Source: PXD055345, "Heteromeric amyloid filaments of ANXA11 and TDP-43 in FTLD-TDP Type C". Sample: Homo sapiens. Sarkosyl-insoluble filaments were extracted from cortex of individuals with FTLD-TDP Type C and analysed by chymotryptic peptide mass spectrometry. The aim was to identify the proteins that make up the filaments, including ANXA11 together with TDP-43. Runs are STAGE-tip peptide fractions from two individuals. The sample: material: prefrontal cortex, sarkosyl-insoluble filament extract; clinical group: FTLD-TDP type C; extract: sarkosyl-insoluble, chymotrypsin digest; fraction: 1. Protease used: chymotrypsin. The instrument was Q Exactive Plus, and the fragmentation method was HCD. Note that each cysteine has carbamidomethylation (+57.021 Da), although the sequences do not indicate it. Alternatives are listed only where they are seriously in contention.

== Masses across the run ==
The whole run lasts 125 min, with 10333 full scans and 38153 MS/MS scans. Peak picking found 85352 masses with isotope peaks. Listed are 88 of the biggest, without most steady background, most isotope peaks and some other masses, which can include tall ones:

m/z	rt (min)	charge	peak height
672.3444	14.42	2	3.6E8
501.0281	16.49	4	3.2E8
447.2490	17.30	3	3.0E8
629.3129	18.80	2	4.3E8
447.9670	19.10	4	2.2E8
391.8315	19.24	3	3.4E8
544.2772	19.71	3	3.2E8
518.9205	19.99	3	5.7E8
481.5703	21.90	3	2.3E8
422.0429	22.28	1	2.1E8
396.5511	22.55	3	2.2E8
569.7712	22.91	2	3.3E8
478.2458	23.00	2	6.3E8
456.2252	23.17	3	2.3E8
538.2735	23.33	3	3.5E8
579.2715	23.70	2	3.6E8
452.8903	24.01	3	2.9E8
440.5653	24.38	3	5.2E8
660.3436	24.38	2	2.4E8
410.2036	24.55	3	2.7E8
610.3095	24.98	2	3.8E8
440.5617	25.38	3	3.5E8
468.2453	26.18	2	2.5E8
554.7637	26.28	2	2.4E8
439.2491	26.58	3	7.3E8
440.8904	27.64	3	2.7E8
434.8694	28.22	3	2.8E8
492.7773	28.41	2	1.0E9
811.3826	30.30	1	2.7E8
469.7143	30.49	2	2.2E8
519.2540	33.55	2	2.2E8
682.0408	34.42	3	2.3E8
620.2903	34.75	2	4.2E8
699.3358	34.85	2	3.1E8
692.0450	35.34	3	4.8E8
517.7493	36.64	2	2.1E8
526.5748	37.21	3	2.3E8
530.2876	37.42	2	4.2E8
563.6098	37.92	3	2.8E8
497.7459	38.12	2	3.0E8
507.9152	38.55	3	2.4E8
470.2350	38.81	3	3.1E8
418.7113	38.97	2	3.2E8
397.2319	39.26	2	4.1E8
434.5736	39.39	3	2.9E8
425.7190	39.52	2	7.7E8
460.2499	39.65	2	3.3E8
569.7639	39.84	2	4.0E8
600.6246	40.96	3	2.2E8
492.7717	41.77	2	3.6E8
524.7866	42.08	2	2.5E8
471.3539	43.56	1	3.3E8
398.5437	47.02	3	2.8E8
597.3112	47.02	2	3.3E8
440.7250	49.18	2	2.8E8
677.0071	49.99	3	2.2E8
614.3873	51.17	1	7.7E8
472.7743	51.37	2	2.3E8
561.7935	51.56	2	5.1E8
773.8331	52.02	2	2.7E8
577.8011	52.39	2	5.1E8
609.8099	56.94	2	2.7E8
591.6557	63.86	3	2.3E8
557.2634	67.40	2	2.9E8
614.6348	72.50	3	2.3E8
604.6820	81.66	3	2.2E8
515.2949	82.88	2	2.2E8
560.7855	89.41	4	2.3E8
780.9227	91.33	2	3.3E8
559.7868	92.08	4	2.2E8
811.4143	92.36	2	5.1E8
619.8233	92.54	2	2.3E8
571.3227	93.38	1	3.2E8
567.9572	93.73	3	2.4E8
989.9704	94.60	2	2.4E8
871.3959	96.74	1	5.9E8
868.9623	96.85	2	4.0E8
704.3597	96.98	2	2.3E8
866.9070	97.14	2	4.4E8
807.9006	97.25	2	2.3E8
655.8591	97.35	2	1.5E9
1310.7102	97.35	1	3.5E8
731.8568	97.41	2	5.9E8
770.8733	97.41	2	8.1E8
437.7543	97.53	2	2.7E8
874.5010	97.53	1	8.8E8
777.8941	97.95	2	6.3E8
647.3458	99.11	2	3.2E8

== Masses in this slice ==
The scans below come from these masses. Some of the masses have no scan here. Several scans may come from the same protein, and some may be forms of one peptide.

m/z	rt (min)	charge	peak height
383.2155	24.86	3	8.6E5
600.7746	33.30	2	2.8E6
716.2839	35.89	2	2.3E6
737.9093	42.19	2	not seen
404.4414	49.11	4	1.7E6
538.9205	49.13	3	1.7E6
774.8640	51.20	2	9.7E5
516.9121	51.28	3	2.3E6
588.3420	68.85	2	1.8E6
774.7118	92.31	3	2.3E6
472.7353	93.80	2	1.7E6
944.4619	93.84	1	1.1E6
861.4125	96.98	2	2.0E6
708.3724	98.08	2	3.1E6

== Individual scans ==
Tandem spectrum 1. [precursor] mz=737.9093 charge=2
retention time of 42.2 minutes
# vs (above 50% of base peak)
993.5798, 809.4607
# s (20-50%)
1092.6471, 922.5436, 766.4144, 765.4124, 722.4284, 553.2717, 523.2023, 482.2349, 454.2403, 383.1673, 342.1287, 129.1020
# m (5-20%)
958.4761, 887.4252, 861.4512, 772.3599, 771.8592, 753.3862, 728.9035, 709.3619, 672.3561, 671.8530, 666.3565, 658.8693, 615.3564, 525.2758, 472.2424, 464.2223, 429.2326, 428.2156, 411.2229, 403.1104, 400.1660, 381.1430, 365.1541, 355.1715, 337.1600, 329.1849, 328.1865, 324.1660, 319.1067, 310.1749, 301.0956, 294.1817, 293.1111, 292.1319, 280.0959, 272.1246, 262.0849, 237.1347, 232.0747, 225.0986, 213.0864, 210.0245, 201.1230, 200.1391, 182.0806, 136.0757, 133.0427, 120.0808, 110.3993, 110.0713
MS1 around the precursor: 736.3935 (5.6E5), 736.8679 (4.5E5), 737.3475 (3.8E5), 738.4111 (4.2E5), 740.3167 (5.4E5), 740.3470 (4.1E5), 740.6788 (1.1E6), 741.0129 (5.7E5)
Peak annotations: 722.43 -> y6, 809.46 -> y7 +S, 922.54 -> y8 +I, 993.58 -> y9 +A, 1092.65 -> y10 +V, 615.36 -> y11^2+ +H, 658.87 -> y12^2+ +S, 383.17 -> b4, 482.23 -> b5 +V, 553.27 -> b6 +A, 666.36 -> b7 +I, 753.39 -> b8 +S, 672.36 -> b13^2+, 365.15 -> b4-18, 464.22 -> b5-18, 355.17 -> a4, 454.24 -> a5, 525.28 -> a6, 728.90 -> p-18^2+, 201.12 -> internal IS, 225.10 -> internal SH, 237.13 -> internal HV, 272.12 -> internal SPS, 324.17 -> internal SHV, 110.07 -> Imm-H
Leading candidate: GTSHVAISPSHRLL (very high)

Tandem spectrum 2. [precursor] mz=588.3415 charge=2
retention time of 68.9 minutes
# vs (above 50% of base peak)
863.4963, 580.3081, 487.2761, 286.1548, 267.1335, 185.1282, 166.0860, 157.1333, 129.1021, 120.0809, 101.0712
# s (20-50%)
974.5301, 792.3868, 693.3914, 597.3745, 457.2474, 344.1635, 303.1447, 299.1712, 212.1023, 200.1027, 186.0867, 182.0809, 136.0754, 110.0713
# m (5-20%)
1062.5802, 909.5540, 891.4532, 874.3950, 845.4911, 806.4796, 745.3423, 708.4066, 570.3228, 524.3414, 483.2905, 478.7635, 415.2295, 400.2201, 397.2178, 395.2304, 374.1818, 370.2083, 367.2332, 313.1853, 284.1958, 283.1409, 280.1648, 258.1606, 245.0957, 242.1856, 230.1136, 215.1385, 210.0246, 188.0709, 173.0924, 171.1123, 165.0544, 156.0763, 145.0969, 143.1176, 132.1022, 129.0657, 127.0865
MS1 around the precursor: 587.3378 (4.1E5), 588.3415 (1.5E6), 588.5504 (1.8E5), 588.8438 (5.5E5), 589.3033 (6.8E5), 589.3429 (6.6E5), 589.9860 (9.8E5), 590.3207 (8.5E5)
Peak annotations: 166.09 -> y1 +F, 267.13 -> y2 +T, 580.31 -> y5 +KGQ, 693.39 -> y6 +I, 806.48 -> y7 +L, 863.50 -> y8 +G, 185.13 -> b2 +LA, 313.19 -> b3 +Q, 370.21 -> b4 +G, 483.29 -> b5 +L, 909.55 -> b9, 395.23 -> y7-17^2+, 845.49 -> y8-18, 974.53 -> y9-17, 487.28 -> y9-18^2+, 157.13 -> a2, 143.12 -> internal GL-28, 171.11 -> internal GL, 186.09 -> internal QG, 200.10 -> internal AQ, 212.10 -> internal QT-18, 230.11 -> internal QT, 242.19 -> internal IK, 284.20 -> internal GLI, 299.17 -> internal QGL, 415.23 -> internal KGQT, 101.07 -> Imm-Q, 120.08 -> Imm-F
Leading candidate: LAQGLIKGQTF (very high)

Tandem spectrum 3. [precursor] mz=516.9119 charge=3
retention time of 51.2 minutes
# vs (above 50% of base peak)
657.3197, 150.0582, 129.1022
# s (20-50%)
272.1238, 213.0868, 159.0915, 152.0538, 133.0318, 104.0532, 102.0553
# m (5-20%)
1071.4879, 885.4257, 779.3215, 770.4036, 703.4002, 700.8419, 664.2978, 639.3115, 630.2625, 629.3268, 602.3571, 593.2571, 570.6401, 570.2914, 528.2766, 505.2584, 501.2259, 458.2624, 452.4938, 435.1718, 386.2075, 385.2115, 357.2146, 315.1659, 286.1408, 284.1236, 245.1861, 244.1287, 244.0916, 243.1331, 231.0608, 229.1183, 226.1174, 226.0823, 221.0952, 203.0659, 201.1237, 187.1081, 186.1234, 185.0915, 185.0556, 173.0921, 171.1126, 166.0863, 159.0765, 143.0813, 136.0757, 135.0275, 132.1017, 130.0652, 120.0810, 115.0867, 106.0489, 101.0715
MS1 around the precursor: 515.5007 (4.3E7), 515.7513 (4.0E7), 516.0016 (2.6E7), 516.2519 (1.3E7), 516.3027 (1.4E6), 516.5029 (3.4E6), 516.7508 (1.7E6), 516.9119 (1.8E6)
Peak annotations: 150.06 -> y1 +M, 593.26 -> y5, 664.30 -> y6 +A, 779.32 -> y7 +D, 528.28 -> b4, 657.32 -> b5 +E, 770.40 -> b6 +L, 885.43 -> b7 +D, 1071.49 -> b9 +AD, 639.31 -> b5-18, 102.06 -> a1, 629.33 -> a5, 315.17 -> internal ADK, 104.05 -> Imm-M
Leading candidate: ERLEELDADKAEM (very high)

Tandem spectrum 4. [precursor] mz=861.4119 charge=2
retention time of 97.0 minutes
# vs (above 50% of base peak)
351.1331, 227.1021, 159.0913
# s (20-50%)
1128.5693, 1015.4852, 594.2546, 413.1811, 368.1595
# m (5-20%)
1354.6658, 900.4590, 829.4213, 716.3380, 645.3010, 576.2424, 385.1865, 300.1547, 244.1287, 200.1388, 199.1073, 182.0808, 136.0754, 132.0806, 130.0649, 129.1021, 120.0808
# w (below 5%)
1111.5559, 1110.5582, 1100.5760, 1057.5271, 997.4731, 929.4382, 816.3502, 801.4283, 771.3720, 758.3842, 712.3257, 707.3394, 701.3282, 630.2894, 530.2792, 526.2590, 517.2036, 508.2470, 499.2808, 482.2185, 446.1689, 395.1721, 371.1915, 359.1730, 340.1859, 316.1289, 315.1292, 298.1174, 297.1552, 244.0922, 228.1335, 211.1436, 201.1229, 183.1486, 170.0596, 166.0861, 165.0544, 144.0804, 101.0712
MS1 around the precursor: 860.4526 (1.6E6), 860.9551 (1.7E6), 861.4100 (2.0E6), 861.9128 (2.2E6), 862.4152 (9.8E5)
Peak annotations: 182.08 -> y1 +Y, 368.16 -> y2 +W, 594.25 -> y4 +PE, 707.34 -> y5 +L, 200.14 -> b2 +AK, 530.28 -> b5 +AMQ, 645.30 -> b6 +D, 716.34 -> b7 +A, 829.42 -> b8 +L, 900.46 -> b9 +A, 1015.49 -> b10 +D, 508.25 -> b10^2+, 1128.57 -> b11 +L, 1354.67 -> b13 +PE, 576.24 -> y4-18, 385.19 -> b4-17, 997.47 -> b10-18, 1110.56 -> b11-18, 801.43 -> a8, 1100.58 -> a11, 183.15 -> internal LP-28, 199.11 -> internal PE-28, 211.14 -> internal LP, 227.10 -> internal PE, 244.09 -> internal QD, 298.12 -> internal EW-18, 300.15 -> internal DAL, 315.13 -> internal QDA, 316.13 -> internal EW, 340.19 -> internal LPE, 371.19 -> internal DALA, 395.17 -> internal PEW-18, 413.18 -> internal PEW, 446.17 -> internal AMQD, 101.07 -> Imm-Q, 136.08 -> Imm-Y, 159.09 -> Imm-W, 1111.56 -> b11-18 isotope
Leading candidate: AKAMQDALADLPEWY (very high)

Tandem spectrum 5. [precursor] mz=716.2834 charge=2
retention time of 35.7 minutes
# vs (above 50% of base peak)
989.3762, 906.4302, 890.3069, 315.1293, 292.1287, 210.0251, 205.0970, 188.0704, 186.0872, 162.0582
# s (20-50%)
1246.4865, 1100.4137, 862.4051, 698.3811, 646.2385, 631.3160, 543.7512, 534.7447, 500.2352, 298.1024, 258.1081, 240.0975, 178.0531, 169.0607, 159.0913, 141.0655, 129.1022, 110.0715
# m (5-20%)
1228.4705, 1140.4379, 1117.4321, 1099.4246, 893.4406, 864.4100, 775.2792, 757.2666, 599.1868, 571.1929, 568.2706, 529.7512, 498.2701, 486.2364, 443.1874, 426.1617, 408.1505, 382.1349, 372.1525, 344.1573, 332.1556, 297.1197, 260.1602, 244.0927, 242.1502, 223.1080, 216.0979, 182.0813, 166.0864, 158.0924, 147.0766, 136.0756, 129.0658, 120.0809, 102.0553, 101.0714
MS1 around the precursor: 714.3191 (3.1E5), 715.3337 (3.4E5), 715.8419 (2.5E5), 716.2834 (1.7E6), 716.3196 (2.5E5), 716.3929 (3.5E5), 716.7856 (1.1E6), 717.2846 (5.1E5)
Peak annotations: 205.10 -> y1 +W, 292.13 -> y2 +S, 646.24 -> y5 +HGC, 775.28 -> y6 +E, 890.31 -> y7 +D, 989.38 -> y8 +V, 1117.43 -> y9 +Q, 1246.49 -> y10 +E, 186.09 -> b2 +AN, 315.13 -> b3 +E, 443.19 -> b4 +Q, 1140.44 -> b10, 757.27 -> y6-18, 1099.42 -> y9-18, 1100.41 -> y9-17, 1228.47 -> y10-18, 169.06 -> b2-17, 297.12 -> b3-18, 298.10 -> b3-17, 426.16 -> b4-17, 158.09 -> a2, 216.10 -> internal NE-28, 240.10 -> internal EQ-18, 244.09 -> internal NE, 258.11 -> internal EQ, 372.15 -> internal NEQ, 382.13 -> internal DEH, 101.07 -> Imm-Q, 102.06 -> Imm-E, 110.07 -> Imm-H, 159.09 -> Imm-W
Leading candidate: ANEQVDEHGCSW (very high)

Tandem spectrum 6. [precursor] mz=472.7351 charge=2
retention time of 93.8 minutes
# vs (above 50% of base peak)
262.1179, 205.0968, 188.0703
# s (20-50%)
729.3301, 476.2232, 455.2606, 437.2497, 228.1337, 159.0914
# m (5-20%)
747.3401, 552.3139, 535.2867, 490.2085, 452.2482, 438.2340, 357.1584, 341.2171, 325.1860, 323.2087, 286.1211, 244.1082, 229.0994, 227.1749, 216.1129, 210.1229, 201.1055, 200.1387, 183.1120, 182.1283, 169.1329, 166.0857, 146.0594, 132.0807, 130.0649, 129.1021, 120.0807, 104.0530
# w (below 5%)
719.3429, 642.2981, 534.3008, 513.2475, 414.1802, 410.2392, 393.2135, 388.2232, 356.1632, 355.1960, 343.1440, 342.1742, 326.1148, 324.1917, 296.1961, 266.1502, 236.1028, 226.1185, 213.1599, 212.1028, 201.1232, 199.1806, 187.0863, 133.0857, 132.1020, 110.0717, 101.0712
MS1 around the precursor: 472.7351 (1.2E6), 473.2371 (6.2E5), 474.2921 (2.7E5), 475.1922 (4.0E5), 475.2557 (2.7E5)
Peak annotations: 205.10 -> y1 +W, 262.12 -> y2 +G, 490.21 -> y4 +PM, 228.13 -> b2 +QV, 341.22 -> b3 +I, 455.26 -> b4 +N, 552.31 -> b5 +P, 187.09 -> y1-18, 244.11 -> y2-18, 210.12 -> b2-18, 323.21 -> b3-18, 324.19 -> b3-17, 437.25 -> b4-18, 438.23 -> b4-17, 534.30 -> b5-18, 535.29 -> b5-17, 101.07 -> a1, 200.14 -> a2, 201.11 -> internal PM-28, 212.10 -> internal NP, 213.16 -> internal VI, 229.10 -> internal PM, 286.12 -> internal PMG, 325.19 -> internal INP, 343.14 -> internal NPM, 104.05 -> Imm-M, 159.09 -> Imm-W
Leading candidate: QVINPMGW (very high)

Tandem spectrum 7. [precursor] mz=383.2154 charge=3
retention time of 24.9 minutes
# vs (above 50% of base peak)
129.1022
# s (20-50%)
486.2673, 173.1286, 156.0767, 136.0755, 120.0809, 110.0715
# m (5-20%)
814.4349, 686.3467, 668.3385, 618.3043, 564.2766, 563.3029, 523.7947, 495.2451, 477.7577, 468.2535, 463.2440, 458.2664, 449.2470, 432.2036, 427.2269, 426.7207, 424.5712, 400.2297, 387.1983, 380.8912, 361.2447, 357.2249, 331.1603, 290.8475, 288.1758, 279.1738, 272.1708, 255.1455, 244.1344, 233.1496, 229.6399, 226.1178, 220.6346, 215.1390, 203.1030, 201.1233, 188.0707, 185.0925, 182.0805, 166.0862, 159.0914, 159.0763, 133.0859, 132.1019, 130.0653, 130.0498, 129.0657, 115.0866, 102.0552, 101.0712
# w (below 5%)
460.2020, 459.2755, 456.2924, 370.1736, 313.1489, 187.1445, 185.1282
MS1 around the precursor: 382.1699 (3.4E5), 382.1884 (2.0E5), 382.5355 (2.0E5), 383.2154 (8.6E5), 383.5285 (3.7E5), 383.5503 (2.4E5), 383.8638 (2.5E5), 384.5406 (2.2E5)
Peak annotations: 132.10 -> y1 +L, 233.15 -> y2 +T, 361.24 -> y3 +K, 563.30 -> y5 +SD, 459.28 -> y8^2+ +RVV, 523.79 -> y9^2+ +E, 387.20 -> b3 +TER, 486.27 -> b4 +V, 215.14 -> y2-18, 370.17 -> b3-17, 468.25 -> b4-18, 449.25 -> b8-18^2+, 203.10 -> a2, 102.06 -> Imm-E
Leading candidate: TERVVSDKTL (very high)

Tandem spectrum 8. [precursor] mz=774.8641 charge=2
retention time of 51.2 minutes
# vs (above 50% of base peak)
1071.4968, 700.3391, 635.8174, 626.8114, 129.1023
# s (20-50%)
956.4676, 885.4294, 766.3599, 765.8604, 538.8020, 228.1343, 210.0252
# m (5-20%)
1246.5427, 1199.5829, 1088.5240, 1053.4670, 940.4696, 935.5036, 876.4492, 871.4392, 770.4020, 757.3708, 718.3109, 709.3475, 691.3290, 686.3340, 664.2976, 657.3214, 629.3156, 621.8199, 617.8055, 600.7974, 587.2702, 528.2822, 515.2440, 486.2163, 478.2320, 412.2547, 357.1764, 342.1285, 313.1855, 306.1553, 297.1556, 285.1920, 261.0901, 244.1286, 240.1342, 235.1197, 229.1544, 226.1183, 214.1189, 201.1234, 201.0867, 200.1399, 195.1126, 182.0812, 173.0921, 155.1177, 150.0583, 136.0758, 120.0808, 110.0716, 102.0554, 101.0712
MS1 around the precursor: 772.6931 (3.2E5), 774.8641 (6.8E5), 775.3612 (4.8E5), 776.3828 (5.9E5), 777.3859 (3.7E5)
The same neutral mass as scan 3, at another charge and at about the same time. The peaks in common include scan 3's b4, b5, b6, b7, b9, y1 and y6.
Peak annotations: 150.06 -> y1 +M, 478.23 -> y4 +KAE, 664.30 -> y6 +AD, 528.28 -> b4, 657.32 -> b5 +E, 770.40 -> b6 +L, 885.43 -> b7 +D, 956.47 -> b8 +A, 1071.50 -> b9 +D, 1199.58 -> b10 +K, 635.82 -> b11^2+ +A, 700.34 -> b12^2+ +E, 261.09 -> y2-18, 1246.54 -> y11-17, 626.81 -> b11-18^2+, 691.33 -> b12-18^2+, 102.06 -> a1, 765.86 -> p-18^2+, 766.36 -> p-17^2+, 173.09 -> internal AE-28, 200.14 -> internal KA, 201.09 -> internal AE, 244.13 -> internal DK
Leading candidate: ERLEELDADKAEM (very high)

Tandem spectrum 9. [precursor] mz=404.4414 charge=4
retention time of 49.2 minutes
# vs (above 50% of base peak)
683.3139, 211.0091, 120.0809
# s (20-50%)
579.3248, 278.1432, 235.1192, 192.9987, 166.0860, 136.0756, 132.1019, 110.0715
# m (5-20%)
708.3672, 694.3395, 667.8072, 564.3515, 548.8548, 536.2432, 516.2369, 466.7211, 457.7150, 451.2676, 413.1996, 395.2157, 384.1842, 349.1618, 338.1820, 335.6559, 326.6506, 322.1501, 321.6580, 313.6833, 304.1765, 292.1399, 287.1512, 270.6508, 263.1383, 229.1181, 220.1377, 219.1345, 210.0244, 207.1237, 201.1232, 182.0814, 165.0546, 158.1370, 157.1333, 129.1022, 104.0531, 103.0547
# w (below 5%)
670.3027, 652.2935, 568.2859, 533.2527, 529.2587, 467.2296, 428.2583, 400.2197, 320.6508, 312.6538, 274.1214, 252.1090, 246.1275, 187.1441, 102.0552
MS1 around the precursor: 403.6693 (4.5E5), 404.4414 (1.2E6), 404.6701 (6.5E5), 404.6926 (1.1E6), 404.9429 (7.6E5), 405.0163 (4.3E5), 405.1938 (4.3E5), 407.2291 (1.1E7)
Peak annotations: 166.09 -> y1 +F, 263.14 -> y2 +P, 466.72 -> y8^2+, 304.18 -> b2 +FR, 568.29 -> b4 +YT, 683.31 -> b5 +D, 516.24 -> b8^2+ +PHN, 457.72 -> y8-18^2+, 287.15 -> b2-17, 667.81 -> b11-18^2+, 322.15 -> internal PHS, 349.16 -> internal PHN, 536.24 -> internal RYTD, 670.30 -> internal PHNPHS, 110.07 -> Imm-H, 120.08 -> Imm-F, 136.08 -> Imm-Y
Leading candidate: FRYTDPHNPHSPF (very high)

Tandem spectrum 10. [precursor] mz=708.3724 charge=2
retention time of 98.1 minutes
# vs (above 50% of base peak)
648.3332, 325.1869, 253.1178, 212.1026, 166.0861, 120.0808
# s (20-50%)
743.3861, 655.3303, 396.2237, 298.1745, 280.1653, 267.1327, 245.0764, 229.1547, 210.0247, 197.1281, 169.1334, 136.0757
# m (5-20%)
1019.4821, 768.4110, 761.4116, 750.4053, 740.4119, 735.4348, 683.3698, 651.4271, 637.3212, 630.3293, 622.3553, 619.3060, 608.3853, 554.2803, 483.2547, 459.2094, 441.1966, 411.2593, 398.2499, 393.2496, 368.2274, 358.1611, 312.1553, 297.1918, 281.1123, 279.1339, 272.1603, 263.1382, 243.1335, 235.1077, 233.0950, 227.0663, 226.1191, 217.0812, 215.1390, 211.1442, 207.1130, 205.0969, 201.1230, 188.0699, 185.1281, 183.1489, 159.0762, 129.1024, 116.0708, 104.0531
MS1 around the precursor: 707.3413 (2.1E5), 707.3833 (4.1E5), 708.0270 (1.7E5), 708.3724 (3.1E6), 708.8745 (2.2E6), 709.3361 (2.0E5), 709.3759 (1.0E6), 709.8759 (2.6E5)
Peak annotations: 166.09 -> y1 +F, 253.12 -> y2 +S, 648.33 -> y6, 761.41 -> y7 +L, 245.08 -> b2 +ED, 358.16 -> b3 +L, 554.28 -> b5 +PV, 655.33 -> b6 +T, 768.41 -> b7 +L, 235.11 -> y2-18, 630.33 -> y6-18, 227.07 -> b2-18, 637.32 -> b6-18, 750.41 -> b7-18, 217.08 -> a2, 272.16 -> internal IAS, 280.17 -> internal PVT-18, 298.17 -> internal PVT, 325.19 -> internal LPN, 396.22 -> internal PNIA, 411.26 -> internal LPVT, 483.25 -> internal PNIAS, 622.36 -> internal PVTLPN, 120.08 -> Imm-F
Leading candidate: EDLPVTLPNIASF (very high)

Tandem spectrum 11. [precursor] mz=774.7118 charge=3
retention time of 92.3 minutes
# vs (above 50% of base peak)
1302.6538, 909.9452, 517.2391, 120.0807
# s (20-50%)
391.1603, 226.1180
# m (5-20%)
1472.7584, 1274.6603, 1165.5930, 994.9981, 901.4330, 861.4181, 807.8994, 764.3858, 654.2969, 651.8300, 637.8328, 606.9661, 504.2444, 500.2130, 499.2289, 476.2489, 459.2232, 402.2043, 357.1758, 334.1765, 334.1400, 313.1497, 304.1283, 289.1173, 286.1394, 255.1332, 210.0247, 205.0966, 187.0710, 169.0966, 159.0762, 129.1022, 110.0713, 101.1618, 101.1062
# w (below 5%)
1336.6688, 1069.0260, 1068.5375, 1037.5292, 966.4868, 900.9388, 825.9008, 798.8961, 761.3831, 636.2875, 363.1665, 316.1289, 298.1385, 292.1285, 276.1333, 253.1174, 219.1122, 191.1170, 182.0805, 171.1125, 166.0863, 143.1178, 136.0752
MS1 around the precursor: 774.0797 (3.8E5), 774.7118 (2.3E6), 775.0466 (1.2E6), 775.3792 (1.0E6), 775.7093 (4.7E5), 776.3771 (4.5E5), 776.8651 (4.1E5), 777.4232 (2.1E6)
Peak annotations: 205.10 -> y1 +W, 292.13 -> y2 +S, 517.24 -> y4 +PQ, 654.30 -> y5 +H, 1037.53 -> y8 +RNL, 1336.67 -> y11 +AVE, 761.38 -> y13^2+ +NA, 825.90 -> y14^2+ +E, 861.42 -> y15^2+ +A, 909.95 -> y16^2+ +P, 966.49 -> y17^2+ +L, 995.00 -> y18^2+ +G, 1068.54 -> y19^2+ +F, 187.07 -> b2 +DA, 334.14 -> b3 +F, 391.16 -> b4 +G, 504.24 -> b5 +L, 499.23 -> y4-18, 500.21 -> y4-17, 636.29 -> y5-18, 900.94 -> y16-18^2+, 901.43 -> y16-17^2+, 316.13 -> b3-18, 159.08 -> a2, 363.17 -> a4, 476.25 -> a5, 143.12 -> internal GL-28, 169.10 -> internal PA, 171.11 -> internal GL, 191.12 -> internal AF-28, 219.11 -> internal AF, 226.12 -> internal PQ, 276.13 -> internal AFG, 298.14 -> internal PAE, 313.15 -> internal PQS, 110.07 -> Imm-H, 120.08 -> Imm-F
Leading candidate: DAFGLPAENAAVERNLHPQSW (very high)

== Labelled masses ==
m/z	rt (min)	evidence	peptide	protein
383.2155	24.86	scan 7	TERVVSDKTL	ABCF2
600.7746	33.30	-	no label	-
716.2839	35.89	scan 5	ANEQVDEHGCSW	LARS2
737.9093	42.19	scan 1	GTSHVAISPSHRLL	LARS2
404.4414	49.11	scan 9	FRYTDPHNPHSPF	LARS2
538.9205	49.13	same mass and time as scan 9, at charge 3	FRYTDPHNPHSPF	LARS2
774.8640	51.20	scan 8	ERLEELDADKAEM	ABCF2
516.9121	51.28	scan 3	ERLEELDADKAEM	ABCF2
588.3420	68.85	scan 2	LAQGLIKGQTF	LARS2
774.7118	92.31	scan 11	DAFGLPAENAAVERNLHPQSW	LARS2
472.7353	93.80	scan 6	QVINPMGW	LARS2
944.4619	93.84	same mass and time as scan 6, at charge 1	QVINPMGW	LARS2
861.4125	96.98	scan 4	AKAMQDALADLPEWY	LARS2
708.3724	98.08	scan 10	EDLPVTLPNIASF	LARS2

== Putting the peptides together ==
- Scans 1, 2, 4, 5, 6, 9, 10 and 11: 8 peptides of Leucine--tRNA ligase, mitochondrial (LARS2, Q15031). These scans cover residues 121-149, 216-227, 249-263, 308-321, 475-487, 531-543 and 594-604 of its 903 residues.
- Scans 3, 7 and 8: 2 peptides of ATP-binding cassette sub-family F member 2 (ABCF2, Q9UG63). These scans cover residues 194-206 and 372-381 of its 623 residues.